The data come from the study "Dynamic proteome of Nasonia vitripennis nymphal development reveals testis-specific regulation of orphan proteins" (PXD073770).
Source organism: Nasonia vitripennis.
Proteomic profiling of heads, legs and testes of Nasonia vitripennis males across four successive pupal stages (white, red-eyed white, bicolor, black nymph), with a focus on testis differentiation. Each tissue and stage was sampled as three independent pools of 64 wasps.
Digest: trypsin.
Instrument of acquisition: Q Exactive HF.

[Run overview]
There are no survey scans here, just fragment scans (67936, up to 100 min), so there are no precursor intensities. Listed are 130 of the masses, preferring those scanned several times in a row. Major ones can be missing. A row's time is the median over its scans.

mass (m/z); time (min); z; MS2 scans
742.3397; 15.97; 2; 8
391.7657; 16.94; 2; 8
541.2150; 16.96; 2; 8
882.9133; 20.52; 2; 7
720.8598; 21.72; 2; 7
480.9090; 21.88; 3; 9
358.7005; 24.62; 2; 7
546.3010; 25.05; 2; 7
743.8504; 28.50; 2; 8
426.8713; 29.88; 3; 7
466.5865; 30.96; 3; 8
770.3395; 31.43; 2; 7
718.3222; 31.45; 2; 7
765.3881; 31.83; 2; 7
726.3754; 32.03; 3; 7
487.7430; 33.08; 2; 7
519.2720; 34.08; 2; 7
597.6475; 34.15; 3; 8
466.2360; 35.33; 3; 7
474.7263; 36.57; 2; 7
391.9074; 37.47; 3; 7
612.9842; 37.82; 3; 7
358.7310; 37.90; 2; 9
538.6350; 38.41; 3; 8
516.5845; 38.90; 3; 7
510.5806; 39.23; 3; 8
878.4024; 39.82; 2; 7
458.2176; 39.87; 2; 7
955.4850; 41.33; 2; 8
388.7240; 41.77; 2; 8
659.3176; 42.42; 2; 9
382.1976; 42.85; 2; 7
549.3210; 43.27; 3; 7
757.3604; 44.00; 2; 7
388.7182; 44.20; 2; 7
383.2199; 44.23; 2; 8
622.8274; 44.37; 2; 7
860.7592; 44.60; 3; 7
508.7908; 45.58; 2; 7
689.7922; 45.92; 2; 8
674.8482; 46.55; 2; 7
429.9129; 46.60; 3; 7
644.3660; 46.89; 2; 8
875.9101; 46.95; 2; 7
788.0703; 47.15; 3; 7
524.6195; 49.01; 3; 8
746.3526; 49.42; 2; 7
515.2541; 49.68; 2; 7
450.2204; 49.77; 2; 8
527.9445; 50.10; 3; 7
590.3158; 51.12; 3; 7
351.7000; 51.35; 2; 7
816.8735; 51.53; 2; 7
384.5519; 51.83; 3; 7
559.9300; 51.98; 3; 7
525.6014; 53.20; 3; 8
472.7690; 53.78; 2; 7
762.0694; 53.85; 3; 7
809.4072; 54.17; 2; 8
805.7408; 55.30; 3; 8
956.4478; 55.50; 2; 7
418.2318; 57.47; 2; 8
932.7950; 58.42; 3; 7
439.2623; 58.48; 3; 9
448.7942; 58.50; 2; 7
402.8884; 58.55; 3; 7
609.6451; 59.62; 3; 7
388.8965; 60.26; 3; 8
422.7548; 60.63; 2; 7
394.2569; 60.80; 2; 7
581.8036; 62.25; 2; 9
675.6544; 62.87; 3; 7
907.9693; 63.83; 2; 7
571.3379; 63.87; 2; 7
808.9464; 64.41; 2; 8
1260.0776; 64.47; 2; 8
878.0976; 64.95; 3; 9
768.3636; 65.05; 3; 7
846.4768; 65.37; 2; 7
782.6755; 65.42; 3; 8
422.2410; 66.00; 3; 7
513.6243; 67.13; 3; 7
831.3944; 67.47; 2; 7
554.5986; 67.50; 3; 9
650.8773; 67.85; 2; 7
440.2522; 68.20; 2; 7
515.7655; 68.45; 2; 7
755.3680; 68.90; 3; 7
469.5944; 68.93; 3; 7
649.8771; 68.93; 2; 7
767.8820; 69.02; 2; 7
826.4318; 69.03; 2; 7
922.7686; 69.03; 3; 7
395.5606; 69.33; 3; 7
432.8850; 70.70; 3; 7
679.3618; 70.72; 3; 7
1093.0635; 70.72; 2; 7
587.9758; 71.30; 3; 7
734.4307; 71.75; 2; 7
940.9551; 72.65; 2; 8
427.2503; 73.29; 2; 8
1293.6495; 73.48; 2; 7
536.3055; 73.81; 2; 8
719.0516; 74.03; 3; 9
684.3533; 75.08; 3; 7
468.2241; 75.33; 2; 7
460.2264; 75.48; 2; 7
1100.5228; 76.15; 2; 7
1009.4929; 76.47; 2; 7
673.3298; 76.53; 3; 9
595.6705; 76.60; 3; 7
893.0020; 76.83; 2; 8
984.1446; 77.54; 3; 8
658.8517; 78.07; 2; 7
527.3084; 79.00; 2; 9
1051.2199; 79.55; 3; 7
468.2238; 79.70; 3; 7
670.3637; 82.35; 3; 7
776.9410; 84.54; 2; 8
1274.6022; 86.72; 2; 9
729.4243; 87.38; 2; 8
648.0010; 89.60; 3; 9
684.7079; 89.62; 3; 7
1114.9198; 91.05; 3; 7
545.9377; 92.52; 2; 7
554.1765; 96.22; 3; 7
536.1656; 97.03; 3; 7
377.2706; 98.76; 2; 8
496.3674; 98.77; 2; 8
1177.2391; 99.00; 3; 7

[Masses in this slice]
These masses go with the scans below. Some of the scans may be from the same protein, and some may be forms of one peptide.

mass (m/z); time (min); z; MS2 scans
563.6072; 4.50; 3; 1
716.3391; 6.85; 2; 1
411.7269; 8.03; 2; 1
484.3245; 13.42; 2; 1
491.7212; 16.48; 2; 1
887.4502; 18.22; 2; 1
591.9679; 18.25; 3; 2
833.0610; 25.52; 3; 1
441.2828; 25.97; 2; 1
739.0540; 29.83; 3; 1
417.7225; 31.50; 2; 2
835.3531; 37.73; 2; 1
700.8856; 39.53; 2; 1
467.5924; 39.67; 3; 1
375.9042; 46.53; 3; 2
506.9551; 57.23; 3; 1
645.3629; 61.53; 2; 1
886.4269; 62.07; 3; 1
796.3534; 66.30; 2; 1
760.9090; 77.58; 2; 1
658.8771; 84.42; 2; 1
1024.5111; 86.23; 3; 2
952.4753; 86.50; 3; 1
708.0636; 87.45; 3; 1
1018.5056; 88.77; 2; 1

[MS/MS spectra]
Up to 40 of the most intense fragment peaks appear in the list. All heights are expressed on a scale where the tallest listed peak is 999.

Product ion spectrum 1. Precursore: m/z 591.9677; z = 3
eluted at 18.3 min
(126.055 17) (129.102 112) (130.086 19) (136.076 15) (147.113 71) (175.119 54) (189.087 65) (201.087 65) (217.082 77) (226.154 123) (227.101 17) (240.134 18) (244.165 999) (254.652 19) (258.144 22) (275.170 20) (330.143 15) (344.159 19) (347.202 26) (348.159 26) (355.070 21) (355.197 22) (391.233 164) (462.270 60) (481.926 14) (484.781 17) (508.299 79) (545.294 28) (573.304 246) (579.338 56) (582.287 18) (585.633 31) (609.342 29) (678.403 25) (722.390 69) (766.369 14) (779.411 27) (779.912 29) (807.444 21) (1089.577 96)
Fragment matches: y1+ +R at 175.119, y4+ +PVH at 508.299, y4++ at 254.652, y5+ +A at 579.338, y6+ +V at 678.403, y7+ +E at 807.444, y10+ +PGQ at 1089.577, y10++ at 545.294, y11++ +K at 609.342, y13++ +PE at 722.390, y13+++ at 481.926, y14++ +N at 779.411, b2+ +SE at 217.082, a2+ at 189.087, int PEK at 355.197, int PGQEVA at 582.287, y14++ 13C at 779.912
Candidate: SENPEKPGQEVAPVHR - high, 99%

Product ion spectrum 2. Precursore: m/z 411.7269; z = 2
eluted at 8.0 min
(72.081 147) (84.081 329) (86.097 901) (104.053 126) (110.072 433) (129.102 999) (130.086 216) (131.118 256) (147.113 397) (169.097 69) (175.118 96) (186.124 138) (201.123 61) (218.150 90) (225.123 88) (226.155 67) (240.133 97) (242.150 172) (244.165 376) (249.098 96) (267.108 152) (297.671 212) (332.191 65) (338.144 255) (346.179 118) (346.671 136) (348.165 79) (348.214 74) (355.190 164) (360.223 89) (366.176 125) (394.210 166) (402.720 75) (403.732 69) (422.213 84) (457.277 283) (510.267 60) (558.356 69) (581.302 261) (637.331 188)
Fragment matches: y1+ +K at 147.113, y2+ +P at 244.165, y4+ +HE at 510.267, y5+ +A at 581.302, b2+ +LQ at 242.150, y1-H2O+ at 129.102, y1-NH3+ at 130.086, y2-H2O+ at 226.155, y6-H2O++ at 346.179, y6-NH3++ at 346.671, b2-NH3+ at 225.123, precursor-H2O++ at 402.720, int HE-H2O at 249.098, int HE at 267.108, int AHE at 338.144, imm. K-NH3 at 84.081, imm. L/I at 86.097, imm. H at 110.072
Candidate: LQAHEPK - high, 99%

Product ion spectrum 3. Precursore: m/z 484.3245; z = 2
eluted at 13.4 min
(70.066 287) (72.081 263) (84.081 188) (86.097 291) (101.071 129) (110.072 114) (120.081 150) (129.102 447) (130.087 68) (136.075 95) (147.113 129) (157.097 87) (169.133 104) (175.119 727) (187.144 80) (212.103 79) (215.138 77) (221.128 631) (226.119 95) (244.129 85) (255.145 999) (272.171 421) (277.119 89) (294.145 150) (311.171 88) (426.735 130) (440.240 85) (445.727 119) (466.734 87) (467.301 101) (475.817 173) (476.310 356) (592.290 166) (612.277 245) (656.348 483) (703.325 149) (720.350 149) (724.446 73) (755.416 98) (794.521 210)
Fragment matches: no ion series assigned
Candidate: unassigned

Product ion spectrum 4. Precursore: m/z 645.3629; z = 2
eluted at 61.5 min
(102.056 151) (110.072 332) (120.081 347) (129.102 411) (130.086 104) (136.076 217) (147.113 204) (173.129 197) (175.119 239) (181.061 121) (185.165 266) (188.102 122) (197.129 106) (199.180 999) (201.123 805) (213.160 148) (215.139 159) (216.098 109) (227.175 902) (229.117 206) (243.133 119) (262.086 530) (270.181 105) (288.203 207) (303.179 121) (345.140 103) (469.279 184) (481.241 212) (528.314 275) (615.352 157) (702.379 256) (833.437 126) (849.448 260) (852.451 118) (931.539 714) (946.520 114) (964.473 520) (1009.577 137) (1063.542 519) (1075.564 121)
Fragment matches: y1+ +K at 147.113, y5+ at 528.314, y6+ +S at 615.352, y7+ +S at 702.379, y8+ +F at 849.448, y9+ +D at 964.473, y10+ +V at 1063.542, b2+ +IL at 227.175, y1-H2O+ at 129.102, y1-NH3+ at 130.086, y2-NH3+ at 201.123, a2+ at 199.180, int LV-CO at 185.165, int LV at 213.160, imm. F at 120.081
Candidate: ILVDFSSPNVAK - fairly high, 90%

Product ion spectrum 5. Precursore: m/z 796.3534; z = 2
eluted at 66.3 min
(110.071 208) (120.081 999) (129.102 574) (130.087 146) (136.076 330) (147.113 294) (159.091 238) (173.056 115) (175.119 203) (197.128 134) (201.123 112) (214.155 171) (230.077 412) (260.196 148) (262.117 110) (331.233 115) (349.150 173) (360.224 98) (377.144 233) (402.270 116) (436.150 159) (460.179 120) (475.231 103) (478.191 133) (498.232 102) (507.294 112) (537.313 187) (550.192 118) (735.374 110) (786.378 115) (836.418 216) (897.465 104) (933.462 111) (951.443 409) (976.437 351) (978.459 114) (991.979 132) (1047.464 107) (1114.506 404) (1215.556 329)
Fragment matches: y1+ +K at 147.113, y2+ +I at 260.196, y3+ +A at 331.233, y4+ +A at 402.270, y7+ +SDM at 735.374, y8+ +T at 836.418, y9+ +D at 951.443, y10+ +Y at 1114.506, y11+ +T at 1215.556, b2+ +DG at 173.056, b3+ +G at 230.077, b4+ +F at 377.144, b5+ +T at 478.191, y1-H2O+ at 129.102, y1-NH3+ at 130.087, b5-H2O+ at 460.179, a4+ at 349.150, int GGF at 262.117, imm. F at 120.081, imm. Y at 136.076
Candidate: DGGFTYDTSDMAAIK - high, 99%

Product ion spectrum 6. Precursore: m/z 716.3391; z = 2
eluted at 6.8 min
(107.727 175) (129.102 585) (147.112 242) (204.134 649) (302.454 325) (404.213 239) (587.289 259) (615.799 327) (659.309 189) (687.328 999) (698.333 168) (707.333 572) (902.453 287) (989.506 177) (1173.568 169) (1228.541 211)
Fragment matches: y1+ +K at 147.112, y2+ +G at 204.134, y4+ +EA at 404.213, y7+ +PAD at 687.328, y9+ +SK at 902.453, y12+ +PSS at 1173.568, y12++ at 587.289, y13++ +G at 615.799, y14++ +S at 659.309, b14+ at 1228.541, y1-H2O+ at 129.102, precursor-H2O++ at 707.333
Candidate: GGSGPSSSKPADEAGK - high, 99%

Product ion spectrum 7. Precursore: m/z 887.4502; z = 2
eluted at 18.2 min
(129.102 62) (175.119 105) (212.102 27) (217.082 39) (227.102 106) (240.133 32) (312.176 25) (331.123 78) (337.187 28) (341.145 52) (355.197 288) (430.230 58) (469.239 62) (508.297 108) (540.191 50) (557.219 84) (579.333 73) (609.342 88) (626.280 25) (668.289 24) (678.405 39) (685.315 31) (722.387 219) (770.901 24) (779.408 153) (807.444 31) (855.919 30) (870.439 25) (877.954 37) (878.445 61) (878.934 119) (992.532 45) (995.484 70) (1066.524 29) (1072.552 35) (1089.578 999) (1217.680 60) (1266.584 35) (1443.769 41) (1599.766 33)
The same neutral mass as scan 1, at another charge and at about the same time. Recurring here: that scan's y4+, y5+, y6+, y7+, y10+, y11++, y13++ and y14++.
Fragment matches: y1+ +R at 175.119, y2+ +H at 312.176, y4+ +PV at 508.297, y5+ +A at 579.333, y6+ +V at 678.405, y7+ +E at 807.444, y9+ +GQ at 992.532, y10+ +P at 1089.578, y11+ +K at 1217.680, y11++ at 609.342, y13+ +PE at 1443.769, y13++ at 722.387, y14++ +N at 779.408, b2+ +SE at 217.082, b3+ +N at 331.123, b5+ +PE at 557.219, b6+ +K at 685.315, b12+ at 1266.584, b15+ +PVH at 1599.766, y10-NH3+ at 1072.552, y14-NH3++ at 770.901, b5-NH3+ at 540.191, b6-NH3+ at 668.289, precursor-H2O++ at 878.445, precursor-NH3++ at 878.934, int NP at 212.102, int PE at 227.102, int PEK-H2O at 337.187, int ENP at 341.145, int PEK at 355.197, int NPEK at 469.239
Candidate: SENPEKPGQEVAPVHR - high, 99%

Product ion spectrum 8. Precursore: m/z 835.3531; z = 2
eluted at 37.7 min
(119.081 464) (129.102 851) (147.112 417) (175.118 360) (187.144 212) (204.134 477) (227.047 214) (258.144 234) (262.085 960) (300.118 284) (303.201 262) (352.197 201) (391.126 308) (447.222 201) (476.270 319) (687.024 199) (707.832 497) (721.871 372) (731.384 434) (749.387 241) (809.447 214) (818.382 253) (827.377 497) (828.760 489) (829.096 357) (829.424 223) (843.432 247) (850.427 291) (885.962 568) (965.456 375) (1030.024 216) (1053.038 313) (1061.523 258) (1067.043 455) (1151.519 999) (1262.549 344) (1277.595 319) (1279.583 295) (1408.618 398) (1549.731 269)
Fragment matches: y1+ +K at 147.112, y4+ +SEI at 476.270, y6+ +C[Carbamidomethyl]L at 749.387, y7+ +T at 850.427, y8+ +D at 965.456, y10+ +GE at 1151.519, y11+ +Q at 1279.583, y12+ +E at 1408.618, b2+ +TC[Carbamidomethyl] at 262.085, b3+ +E at 391.126, y1-H2O+ at 129.102, y11-NH3+ at 1262.549
Candidate: TC[Carbamidomethyl]EQGEDTC[Carbamidomethyl]LSEIK - high, 99%

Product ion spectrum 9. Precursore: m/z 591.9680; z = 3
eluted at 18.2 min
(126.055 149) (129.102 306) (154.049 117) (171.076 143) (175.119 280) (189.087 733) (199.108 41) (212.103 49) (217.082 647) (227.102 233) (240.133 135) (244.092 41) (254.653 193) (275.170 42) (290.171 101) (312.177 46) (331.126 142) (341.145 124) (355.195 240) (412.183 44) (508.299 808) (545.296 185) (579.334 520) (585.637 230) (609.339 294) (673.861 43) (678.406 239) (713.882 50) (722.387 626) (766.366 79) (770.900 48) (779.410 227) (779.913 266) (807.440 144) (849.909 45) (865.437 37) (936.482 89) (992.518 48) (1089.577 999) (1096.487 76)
The same precursor as scan 1 and at about the same time. The peaks in common include scan 1's y5+, y6+, y7+, y10+, y10++, y11++, y13++ and y14++.
Fragment matches: y1+ +R at 175.119, y2+ +H at 312.177, y4+ +PV at 508.299, y4++ at 254.653, y5+ +A at 579.334, y5++ at 290.171, y6+ +V at 678.406, y7+ +E at 807.440, y9+ +GQ at 992.518, y10+ +P at 1089.577, y10++ at 545.296, y11++ +K at 609.339, y12++ +E at 673.861, y13++ +P at 722.387, y14++ +N at 779.410, b2+ +SE at 217.082, b3+ +N at 331.126, b10+ at 1096.487, y13-NH3++ at 713.882, y14-NH3++ at 770.900, a2+ at 189.087, int PE-CO at 199.108, int NP at 212.103, int PE at 227.102, int EN at 244.092, int ENP at 341.145, int PEK at 355.195, int PGQE at 412.183, y14++ 13C at 779.913
Candidate: SENPEKPGQEVAPVHR - high, 99%

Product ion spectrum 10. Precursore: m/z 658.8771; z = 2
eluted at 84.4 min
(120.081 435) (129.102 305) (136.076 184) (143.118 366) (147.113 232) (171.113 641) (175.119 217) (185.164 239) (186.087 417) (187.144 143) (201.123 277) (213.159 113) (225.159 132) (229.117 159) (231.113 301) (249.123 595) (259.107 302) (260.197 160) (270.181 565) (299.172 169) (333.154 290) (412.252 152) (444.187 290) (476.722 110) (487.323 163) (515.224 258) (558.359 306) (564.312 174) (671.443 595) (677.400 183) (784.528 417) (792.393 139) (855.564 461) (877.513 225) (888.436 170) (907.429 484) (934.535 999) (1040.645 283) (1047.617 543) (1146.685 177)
Fragment matches: y1+ +K at 147.113, y2+ +L at 260.197, y4+ +NI at 487.323, y5+ +A at 558.359, y6+ +L at 671.443, y7+ +I at 784.528, y8+ +A at 855.564, y10+ +GQ at 1040.645, y1-H2O+ at 129.102, b2-H2O+ at 259.107, b4-H2O+ at 444.187, b5-H2O+ at 515.224, a2+ at 249.123, int LAN at 299.172, int FGQ at 333.154, int ILAN at 412.252, imm. F at 120.081
Candidate: EFGQAILANILK - fairly high, 90%

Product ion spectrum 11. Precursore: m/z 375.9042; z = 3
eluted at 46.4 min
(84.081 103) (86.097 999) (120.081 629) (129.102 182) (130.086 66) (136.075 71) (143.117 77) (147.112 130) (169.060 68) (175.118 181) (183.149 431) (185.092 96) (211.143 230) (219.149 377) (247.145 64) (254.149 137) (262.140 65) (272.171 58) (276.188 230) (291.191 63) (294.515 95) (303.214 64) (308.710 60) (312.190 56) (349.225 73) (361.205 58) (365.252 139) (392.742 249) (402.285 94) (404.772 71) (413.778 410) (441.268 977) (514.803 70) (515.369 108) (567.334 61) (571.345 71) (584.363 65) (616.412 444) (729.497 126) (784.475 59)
Fragment matches: y1+ +R at 175.118, y2+ +K at 303.214, y3+ +V at 402.285, y4+ +I at 515.369, y5+ +T at 616.412, y5++ at 308.710, y6+ +L at 729.497, y6++ at 365.252, y7++ +P at 413.778, y7+++ at 276.188, y7-H2O++ at 404.772, b2-H2O+ at 169.060, int PLT at 312.190, imm. K-NH3 at 84.081, imm. L/I at 86.097
Candidate: EGIPLTIVKR - high, 99%

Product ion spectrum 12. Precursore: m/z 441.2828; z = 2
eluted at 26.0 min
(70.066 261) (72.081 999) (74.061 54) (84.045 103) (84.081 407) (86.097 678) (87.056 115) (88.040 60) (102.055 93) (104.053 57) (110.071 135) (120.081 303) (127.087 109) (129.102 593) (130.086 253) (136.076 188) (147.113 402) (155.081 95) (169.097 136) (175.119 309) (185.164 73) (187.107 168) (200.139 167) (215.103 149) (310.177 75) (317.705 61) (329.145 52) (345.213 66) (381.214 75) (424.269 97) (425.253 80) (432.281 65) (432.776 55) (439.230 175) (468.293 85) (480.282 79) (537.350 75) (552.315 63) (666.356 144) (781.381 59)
Fragment matches: y1+ +K at 147.113, y3+ +PT at 345.213, b2+ +GP at 155.081, b4+ +IR at 424.269, b5+ +I at 537.350, b6++ +P at 317.705, y1-H2O+ at 129.102, y1-NH3+ at 130.086, a2+ at 127.087, int RIPT at 468.293, imm. P at 70.066, imm. T at 74.061, imm. K-NH3 at 84.081, imm. L/I at 86.097
Candidate: GPIRIPTK - high, 99%

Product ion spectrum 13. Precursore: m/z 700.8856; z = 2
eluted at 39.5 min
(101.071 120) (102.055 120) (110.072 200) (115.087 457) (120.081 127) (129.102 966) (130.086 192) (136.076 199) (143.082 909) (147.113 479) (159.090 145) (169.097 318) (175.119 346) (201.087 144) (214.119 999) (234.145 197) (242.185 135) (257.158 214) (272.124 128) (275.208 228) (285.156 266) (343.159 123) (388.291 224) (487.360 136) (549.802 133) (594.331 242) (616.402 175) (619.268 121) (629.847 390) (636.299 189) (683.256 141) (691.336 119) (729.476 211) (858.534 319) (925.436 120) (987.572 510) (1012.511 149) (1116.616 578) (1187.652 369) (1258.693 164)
Fragment matches: y1+ +K at 147.113, y2+ +K at 275.208, y3+ +L at 388.291, y4+ +V at 487.360, y5+ +E at 616.402, y7+ +EI at 858.534, y8+ +E at 987.572, y9+ +E at 1116.616, y10+ +A at 1187.652, y10++ at 594.331, y11+ +A at 1258.693, y11++ at 629.847, b2+ +AA at 143.082, b3+ +A at 214.119, b4+ +A at 285.156, y1-H2O+ at 129.102, y1-NH3+ at 130.086, y9-H2O++ at 549.802, a2+ at 115.087, int AE at 201.087, int LK at 242.185, int AAE at 272.124, int AAAE at 343.159, imm. E at 102.055
Candidate: AAAAEEEIEVLKK - high, 99%

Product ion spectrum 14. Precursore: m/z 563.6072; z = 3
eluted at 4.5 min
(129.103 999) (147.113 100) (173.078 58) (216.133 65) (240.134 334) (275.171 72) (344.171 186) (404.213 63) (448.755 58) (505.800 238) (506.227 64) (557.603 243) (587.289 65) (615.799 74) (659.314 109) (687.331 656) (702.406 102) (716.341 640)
Compared with scan 6, the neutral mass is about 257.14 Da heavier. Shared peaks include that scan's y1+, y4+, y7+, y12++, y13++ and y14++.
Fragment matches: y1+ +K at 147.113, y3+ +AG at 275.171, y4+ +E at 404.213, y7+ +PAD at 687.331, y7++ at 344.171, y12++ at 587.289, y13++ +G at 615.799, y14++ +S at 659.314, y16++ +GG at 716.341, y1-H2O+ at 129.103, b2-H2O+ at 240.134, precursor-H2O+++ at 557.603, int SK at 216.133
Candidate: EKGGSGPSSSKPADEAGK - fairly high, 90%

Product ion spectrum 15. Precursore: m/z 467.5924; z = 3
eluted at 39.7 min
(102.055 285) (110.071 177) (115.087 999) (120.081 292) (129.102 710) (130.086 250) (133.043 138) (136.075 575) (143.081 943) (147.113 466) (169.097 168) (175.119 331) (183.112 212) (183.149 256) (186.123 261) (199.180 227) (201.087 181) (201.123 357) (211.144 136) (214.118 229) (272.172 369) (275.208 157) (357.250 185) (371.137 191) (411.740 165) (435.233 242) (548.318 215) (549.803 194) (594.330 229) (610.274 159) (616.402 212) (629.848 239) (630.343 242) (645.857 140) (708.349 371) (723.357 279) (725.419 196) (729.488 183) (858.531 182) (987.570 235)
The same neutral mass as scan 13, in a different charge state and at about the same time. Shared peaks include that scan's b3+, y1+, y2+, y5+, y7+, y8+, y10++ and y11++.
Fragment matches: y1+ +K at 147.113, y2+ +K at 275.208, y5+ +EVL at 616.402, y6+ +I at 729.488, y7+ +E at 858.531, y8+ +E at 987.570, y10++ +AE at 594.330, y11++ +A at 629.848, b2+ +AA at 143.081, b3+ +A at 214.118, y1-H2O+ at 129.102, y1-NH3+ at 130.086, y9-H2O++ at 549.803, a2+ at 115.087, a3+ at 186.123, int AE at 201.087, imm. E at 102.055
Candidate: AAAAEEEIEVLKK - high, 99%

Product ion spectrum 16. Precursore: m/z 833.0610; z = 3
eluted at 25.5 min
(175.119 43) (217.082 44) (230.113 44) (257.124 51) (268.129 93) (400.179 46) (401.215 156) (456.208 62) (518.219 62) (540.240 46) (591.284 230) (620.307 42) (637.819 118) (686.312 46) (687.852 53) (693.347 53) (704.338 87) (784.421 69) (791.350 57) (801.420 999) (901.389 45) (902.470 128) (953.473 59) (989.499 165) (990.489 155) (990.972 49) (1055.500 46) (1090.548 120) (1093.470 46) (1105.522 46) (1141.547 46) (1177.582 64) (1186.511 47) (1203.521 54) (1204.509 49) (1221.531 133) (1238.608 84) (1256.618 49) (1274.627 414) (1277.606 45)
Fragment matches: y1+ +R at 175.119, y19++ at 990.489, y21++ +TE at 1105.522, b2+ +SE at 217.082
Candidate: SEATESAEADNREGNDGPPKGLPR - low, 60%
Likely interfering peptide: AASSTSAQSSSQQPSTSTPIGGNTSR (3+, m/z 832.39): b3+ at 230.113, y6+ at 591.284, b9+ at 791.350, y8+ at 801.420, y9+ at 902.470, y10+ at 989.499, y11+ at 1090.548, b12+ at 1093.470, y12+ at 1177.582, b13+ at 1221.531, y13+ at 1274.627

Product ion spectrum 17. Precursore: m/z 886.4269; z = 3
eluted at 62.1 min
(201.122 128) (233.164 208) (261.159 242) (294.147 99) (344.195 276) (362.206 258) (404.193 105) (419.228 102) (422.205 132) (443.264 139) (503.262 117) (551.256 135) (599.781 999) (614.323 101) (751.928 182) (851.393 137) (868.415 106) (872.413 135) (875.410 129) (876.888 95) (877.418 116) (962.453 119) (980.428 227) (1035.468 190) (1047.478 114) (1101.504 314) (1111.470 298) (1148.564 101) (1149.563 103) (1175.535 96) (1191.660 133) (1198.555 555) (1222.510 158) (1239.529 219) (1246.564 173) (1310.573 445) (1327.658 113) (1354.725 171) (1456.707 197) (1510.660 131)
Fragment matches: y8+ at 875.410, y10+ +PE at 1101.504, y10++ at 551.256, y11+ +P at 1198.555, y11++ at 599.781, b12+ at 1327.658, b13+ +E at 1456.707, y12-NH3+ at 1310.573
Candidate: EKQLAALTDDLEEPPEGDAEINEK picked at isotope +3 - low, 60%

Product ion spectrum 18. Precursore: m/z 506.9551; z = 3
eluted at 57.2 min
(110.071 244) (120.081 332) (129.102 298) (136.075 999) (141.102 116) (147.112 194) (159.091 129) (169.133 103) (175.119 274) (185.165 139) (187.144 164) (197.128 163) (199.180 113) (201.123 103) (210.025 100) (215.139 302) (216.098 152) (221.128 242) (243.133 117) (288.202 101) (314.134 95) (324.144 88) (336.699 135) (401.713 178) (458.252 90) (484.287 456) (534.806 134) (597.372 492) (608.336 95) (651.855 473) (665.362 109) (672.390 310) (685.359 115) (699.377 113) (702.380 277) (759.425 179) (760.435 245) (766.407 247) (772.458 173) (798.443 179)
Fragment matches: y1+ +K at 147.112, y6+ at 672.390, y6++ at 336.699, y7+ +S at 759.425, b4+ at 484.287, b5+ +L at 597.372, b6+ +Y at 760.435, y1-H2O+ at 129.102, b2-NH3++ at 120.081, int PSE at 314.134, imm. Y at 136.075
Candidate: RVIDLYSPSEIVK - fairly high, 90%

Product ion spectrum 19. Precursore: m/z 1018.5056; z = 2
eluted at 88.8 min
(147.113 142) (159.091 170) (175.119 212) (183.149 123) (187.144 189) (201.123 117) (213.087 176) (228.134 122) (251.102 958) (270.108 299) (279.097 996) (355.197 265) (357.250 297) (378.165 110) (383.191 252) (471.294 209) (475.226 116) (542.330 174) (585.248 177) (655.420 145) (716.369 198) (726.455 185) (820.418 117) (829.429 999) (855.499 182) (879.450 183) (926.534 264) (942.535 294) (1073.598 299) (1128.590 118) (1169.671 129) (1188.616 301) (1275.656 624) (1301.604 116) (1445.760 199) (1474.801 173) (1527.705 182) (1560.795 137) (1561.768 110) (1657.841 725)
Fragment matches: y1+ +K at 147.113, y3+ +PI at 357.250, y4+ +N at 471.294, y5+ +A at 542.330, y6+ +L at 655.420, y7+ +A at 726.455, y8+ +E at 855.499, y9+ +A at 926.534, y10+ +F at 1073.598, y11+ +D at 1188.616, y12+ +S at 1275.656, y14+ +GL at 1445.760, y15+ +D at 1560.795, y16+ +P at 1657.841, y16++ at 829.429, b2+ +DY at 279.097, b3+ +V at 378.165, b4+ +P at 475.226, y16-H2O++ at 820.418, a2+ at 251.102, int LS at 201.123, int PD at 213.087, int PDG at 270.108, int PDGL at 383.191, int PDGLSD at 585.248
Candidate: DYVPDGLSDFAEALANPIK picked at isotope +1 - high, 99%

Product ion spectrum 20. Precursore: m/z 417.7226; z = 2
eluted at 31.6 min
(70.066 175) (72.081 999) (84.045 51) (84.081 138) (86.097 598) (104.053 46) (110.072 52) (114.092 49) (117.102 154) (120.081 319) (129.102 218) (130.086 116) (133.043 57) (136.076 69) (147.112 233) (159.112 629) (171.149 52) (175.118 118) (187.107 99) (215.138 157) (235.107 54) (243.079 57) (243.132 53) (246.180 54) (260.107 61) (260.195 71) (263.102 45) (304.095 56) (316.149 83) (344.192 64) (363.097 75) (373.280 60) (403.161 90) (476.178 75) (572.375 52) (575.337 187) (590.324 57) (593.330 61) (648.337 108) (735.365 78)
Fragment matches: y1+ +K at 147.112, y2+ +L at 260.195, y3+ +L at 373.280, y5+ +SD at 575.337, y6+ +C[Carbamidomethyl] at 735.365, b2+ +VC[Carbamidomethyl] at 260.107, y1-H2O+ at 129.102, y1-NH3+ at 130.086, int SDL at 316.149, int C[Carbamidomethyl]SD at 363.097, int C[Carbamidomethyl]SDL at 476.178, imm. V at 72.081, imm. K-NH3 at 84.081, imm. L/I at 86.097, imm. C(cam) at 133.043
Candidate: VC[Carbamidomethyl]SDLLK - high, 99%

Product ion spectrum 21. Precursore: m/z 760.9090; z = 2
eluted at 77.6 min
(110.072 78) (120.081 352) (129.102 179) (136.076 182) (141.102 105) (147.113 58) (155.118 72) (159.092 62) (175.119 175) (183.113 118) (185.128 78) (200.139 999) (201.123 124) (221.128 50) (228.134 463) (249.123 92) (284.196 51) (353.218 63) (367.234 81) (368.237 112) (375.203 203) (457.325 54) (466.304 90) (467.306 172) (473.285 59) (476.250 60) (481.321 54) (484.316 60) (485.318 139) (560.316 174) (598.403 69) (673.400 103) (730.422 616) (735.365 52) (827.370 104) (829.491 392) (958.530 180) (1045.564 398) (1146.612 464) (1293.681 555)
Fragment matches: y1+ +R at 175.119, y4+ +NLA at 473.285, y5+ +S at 560.316, y6+ +L at 673.400, y7+ +G at 730.422, y8+ +V at 829.491, y9+ +E at 958.530, y10+ +S at 1045.564, y11+ +T at 1146.612, y12+ +F at 1293.681, b2+ +NI at 228.134, b3+ +F at 375.203, b4+ +T at 476.250, a2+ at 200.139, int LS-H2O at 183.113, int LA at 185.128, int LS at 201.123, int FT-CO at 221.128, int FT at 249.123, imm. F at 120.081
Candidate: NIFTSEVGLSNLAR - high, 99%

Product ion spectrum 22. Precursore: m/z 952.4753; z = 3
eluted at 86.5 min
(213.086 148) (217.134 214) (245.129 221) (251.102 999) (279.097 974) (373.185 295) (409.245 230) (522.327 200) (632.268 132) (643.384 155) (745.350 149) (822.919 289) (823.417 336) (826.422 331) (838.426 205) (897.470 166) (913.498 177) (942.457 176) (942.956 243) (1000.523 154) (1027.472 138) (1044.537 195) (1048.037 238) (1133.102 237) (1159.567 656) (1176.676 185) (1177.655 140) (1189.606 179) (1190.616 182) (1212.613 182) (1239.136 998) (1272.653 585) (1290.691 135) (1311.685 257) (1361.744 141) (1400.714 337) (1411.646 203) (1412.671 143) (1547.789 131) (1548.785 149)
Fragment matches: y7+ at 838.426, y10+ +PIK at 1176.676, y11+ +N at 1290.691, y12+ +A at 1361.744, y19++ at 1048.037, y21++ +GL at 1133.102, y22++ +D at 1190.616, y23++ +P at 1239.136, y23+++ at 826.422, b2+ +DY at 279.097, a2+ at 251.102
Candidate: DYVPDGLSDFAEALANPIKYQSAIEK picked at isotope +1 - fairly high, 90%

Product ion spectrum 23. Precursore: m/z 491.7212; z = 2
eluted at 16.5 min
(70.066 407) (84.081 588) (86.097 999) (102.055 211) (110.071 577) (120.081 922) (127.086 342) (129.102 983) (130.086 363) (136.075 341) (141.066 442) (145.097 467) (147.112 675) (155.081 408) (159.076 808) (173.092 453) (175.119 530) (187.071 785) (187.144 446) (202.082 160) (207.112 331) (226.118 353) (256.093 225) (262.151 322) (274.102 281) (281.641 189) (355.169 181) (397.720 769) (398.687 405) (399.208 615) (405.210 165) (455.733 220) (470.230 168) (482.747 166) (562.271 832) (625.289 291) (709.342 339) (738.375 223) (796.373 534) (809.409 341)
Fragment matches: y1+ +R at 175.119, y2+ +S at 262.151, y3+ +H at 399.208, y4+ +Y at 562.271, y4++ at 281.641, y5+ +F at 709.342, y5++ at 355.169, y6+ +S at 796.373, y6++ at 398.687, b2+ +GE at 187.071, b3+ +S at 274.102, b3-H2O+ at 256.093, a2+ at 159.076, imm. E at 102.055, imm. H at 110.071, imm. F at 120.081, imm. Y at 136.075
Candidate: GESFYHSR - high, 99%

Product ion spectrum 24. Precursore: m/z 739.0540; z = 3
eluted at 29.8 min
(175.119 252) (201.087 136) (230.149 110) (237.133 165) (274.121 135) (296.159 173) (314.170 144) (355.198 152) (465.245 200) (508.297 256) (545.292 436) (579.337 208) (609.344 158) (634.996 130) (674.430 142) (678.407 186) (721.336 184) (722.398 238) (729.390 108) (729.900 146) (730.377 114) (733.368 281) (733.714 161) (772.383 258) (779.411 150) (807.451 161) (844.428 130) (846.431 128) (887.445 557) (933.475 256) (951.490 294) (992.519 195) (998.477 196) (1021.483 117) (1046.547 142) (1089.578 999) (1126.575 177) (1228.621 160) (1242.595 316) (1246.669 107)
Against scan 7, this peptide measures about 441.25 Da heavier. The peaks in common include scan 7's y5+, y6+, y7+, y9+, y10+, y11++, y13++ and y14++. Shifted by that mass: that scan's b3+ to 772.383 (b7+ here), b5+ to 998.477 (b9+ here), b6+ to 1126.575 (b10+ here).
Fragment matches: y1+ +R at 175.119, y4+ +PVH at 508.297, y5+ +A at 579.337, y6+ +V at 678.407, y7+ +E at 807.451, y9+ +GQ at 992.519, y10+ +P at 1089.578, y10++ at 545.292, y11++ +K at 609.344, y13++ +PE at 722.398, y14++ +N at 779.411, y16++ +SE at 887.445, y17++ +K at 951.490, b2+ +[Acetyl]-AS at 201.087, b3+ +L at 314.170, b7+ at 772.383, b9+ +PE at 998.477, b10+ +K at 1126.575, b3-H2O+ at 296.159, precursor-NH3+++ at 733.368, int VH at 237.133, int PEK at 355.198
Candidate: [Acetyl]-ASLKSENPEKPGQEVAPVHR - high, 99%

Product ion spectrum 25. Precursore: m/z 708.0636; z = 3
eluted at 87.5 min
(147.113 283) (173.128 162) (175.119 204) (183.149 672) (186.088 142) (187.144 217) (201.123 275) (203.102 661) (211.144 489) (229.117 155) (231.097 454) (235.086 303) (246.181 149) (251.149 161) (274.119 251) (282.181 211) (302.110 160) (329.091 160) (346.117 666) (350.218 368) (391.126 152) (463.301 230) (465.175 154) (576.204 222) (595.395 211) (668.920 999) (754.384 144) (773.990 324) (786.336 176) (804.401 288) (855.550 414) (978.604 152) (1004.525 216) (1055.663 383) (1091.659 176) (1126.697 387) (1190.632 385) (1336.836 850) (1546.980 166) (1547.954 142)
Fragment matches: y1+ +K at 147.113, y2+ +V at 246.181, y5+ +HVI at 595.395, y7+ +FL at 855.550, y9+ +SL at 1055.663, y10+ +A at 1126.697, y12+ +PL at 1336.836, y12++ at 668.920, y14+ +PL at 1546.980, y14++ at 773.990, b2+ +TE at 231.097, b3+ +C[Carbamidomethyl] at 391.126, b5+ +GQ at 576.204, b7+ +PL at 786.336, a2+ at 203.102, int SL-CO at 173.128, int PL-CO at 183.149, int GQ at 186.088, int SL at 201.123, int PL at 211.144, int LH at 251.149, int PLA at 282.181, int C[Carbamidomethyl]GQ at 346.117, int LHV at 350.218, int LHVI at 463.301
Candidate: TEC[Carbamidomethyl]GQPLPLASLFLHVIVK - high, 99%

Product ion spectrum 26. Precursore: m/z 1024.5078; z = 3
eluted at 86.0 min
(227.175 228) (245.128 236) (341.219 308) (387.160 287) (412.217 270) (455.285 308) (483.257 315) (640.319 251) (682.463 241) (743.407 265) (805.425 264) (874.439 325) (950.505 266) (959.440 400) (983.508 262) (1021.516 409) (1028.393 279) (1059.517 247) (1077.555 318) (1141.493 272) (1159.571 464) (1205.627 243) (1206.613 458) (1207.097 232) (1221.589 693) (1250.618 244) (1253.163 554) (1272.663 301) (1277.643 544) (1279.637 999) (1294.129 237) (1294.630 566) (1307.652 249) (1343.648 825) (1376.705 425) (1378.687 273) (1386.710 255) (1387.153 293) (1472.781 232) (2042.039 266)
Fragment matches: y9+ at 1077.555, y10+ +E at 1206.613, y11+ +A at 1277.643, y12+ +V at 1376.705, y15++ +EEI at 874.439, y22++ at 1207.097, y23++ +S at 1250.618, y24++ +S at 1294.129, b4+ at 412.217, b5+ +A at 483.257, y13-NH3+ at 1472.781, y24++ 13C at 1294.630
Candidate: SPLNASSSSFSIGSEEIVAESLDKLMENK picked at isotope +2 - fairly high, 90%

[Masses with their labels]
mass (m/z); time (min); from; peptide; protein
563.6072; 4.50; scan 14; EKGGSGPSSSKPADEAGK; 1-phosphatidylinositol 4,5-bisphosphate phosphodiesterase (A0A7M7INR7)
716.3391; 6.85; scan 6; GGSGPSSSKPADEAGK; 1-phosphatidylinositol 4,5-bisphosphate phosphodiesterase (A0A7M7INR7)
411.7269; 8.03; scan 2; LQAHEPK; Probable arginine--tRNA ligase, cytoplasmic (A0A7M7IXC8)
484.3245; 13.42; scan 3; unknown; -
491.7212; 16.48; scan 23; GESFYHSR; Probable arginine--tRNA ligase, cytoplasmic (A0A7M7IXC8)
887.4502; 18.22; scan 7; SENPEKPGQEVAPVHR; Small ribosomal subunit protein uS10 (A0A7M7G722)
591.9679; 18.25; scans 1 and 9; SENPEKPGQEVAPVHR; Small ribosomal subunit protein uS10 (A0A7M7G722)
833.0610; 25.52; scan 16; SEATESAEADNREGNDGPPKGLPR (uncertain); 1-phosphatidylinositol 4,5-bisphosphate phosphodiesterase (A0A7M7INR7), if the peptide is right
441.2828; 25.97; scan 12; GPIRIPTK; Small ribosomal subunit protein uS10 (A0A7M7G722)
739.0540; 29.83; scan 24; [Acetyl]-ASLKSENPEKPGQEVAPVHR; Small ribosomal subunit protein uS10 (A0A7M7G722)
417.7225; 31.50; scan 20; VC[Carbamidomethyl]SDLLK; Small ribosomal subunit protein uS10 (A0A7M7G722)
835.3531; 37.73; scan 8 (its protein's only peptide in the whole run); TC[Carbamidomethyl]EQGEDTC[Carbamidomethyl]LSEIK; protein-L-isoaspartate(D-aspartate) O-methyltransferase (A0A7M7QBK7) (rests on one peptide)
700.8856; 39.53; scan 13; AAAAEEEIEVLKK; Probable arginine--tRNA ligase, cytoplasmic (A0A7M7IXC8)
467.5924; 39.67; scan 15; AAAAEEEIEVLKK; Probable arginine--tRNA ligase, cytoplasmic (A0A7M7IXC8)
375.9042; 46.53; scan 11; EGIPLTIVKR; Probable arginine--tRNA ligase, cytoplasmic (A0A7M7IXC8)
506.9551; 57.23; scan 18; RVIDLYSPSEIVK; Small ribosomal subunit protein uS10 (A0A7M7G722)
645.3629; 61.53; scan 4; ILVDFSSPNVAK; Probable arginine--tRNA ligase, cytoplasmic (A0A7M7IXC8)
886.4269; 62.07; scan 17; EKQLAALTDDLEEPPEGDAEINEK picked at isotope +3 (uncertain); 1-phosphatidylinositol 4,5-bisphosphate phosphodiesterase (A0A7M7INR7), if the peptide is right
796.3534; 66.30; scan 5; DGGFTYDTSDMAAIK; Probable arginine--tRNA ligase, cytoplasmic (A0A7M7IXC8)
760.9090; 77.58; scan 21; NIFTSEVGLSNLAR; 1-phosphatidylinositol 4,5-bisphosphate phosphodiesterase (A0A7M7INR7)
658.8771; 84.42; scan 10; EFGQAILANILK; Probable arginine--tRNA ligase, cytoplasmic (A0A7M7IXC8)
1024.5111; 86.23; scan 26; SPLNASSSSFSIGSEEIVAESLDKLMENK picked at isotope +2; 1-phosphatidylinositol 4,5-bisphosphate phosphodiesterase (A0A7M7INR7)
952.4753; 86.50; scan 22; DYVPDGLSDFAEALANPIKYQSAIEK picked at isotope +1; 1-phosphatidylinositol 4,5-bisphosphate phosphodiesterase (A0A7M7INR7)
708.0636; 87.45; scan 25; TEC[Carbamidomethyl]GQPLPLASLFLHVIVK; 1-phosphatidylinositol 4,5-bisphosphate phosphodiesterase (A0A7M7INR7)
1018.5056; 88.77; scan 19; DYVPDGLSDFAEALANPIK picked at isotope +1; 1-phosphatidylinositol 4,5-bisphosphate phosphodiesterase (A0A7M7INR7)

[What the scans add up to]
- Scans 1, 7, 9, 12, 18, 20 and 24: 5 peptides of Small ribosomal subunit protein uS10 (100115087, A0A7M7G722). These scans cover residues 2-21, 37-43, 54-61 and 89-101 of its 121 residues.
- Scans 2, 4, 5, 10, 11, 13, 15 and 23: 7 peptides of Probable arginine--tRNA ligase, cytoplasmic (A0A7M7IXC8). These scans cover residues 13-25, 195-206, 221-232, 324-330, 361-368 and 397-421 of its 686 residues.
- Scans 6, 14, 19, 21, 22, 25 and 26: 7 peptides of 1-phosphatidylinositol 4,5-bisphosphate phosphodiesterase (A0A7M7INR7). These scans cover residues 837-881, 909-926, 982-1010 and 1067-1080 of its 1278 residues. Scans 16 and 17 may belong here too.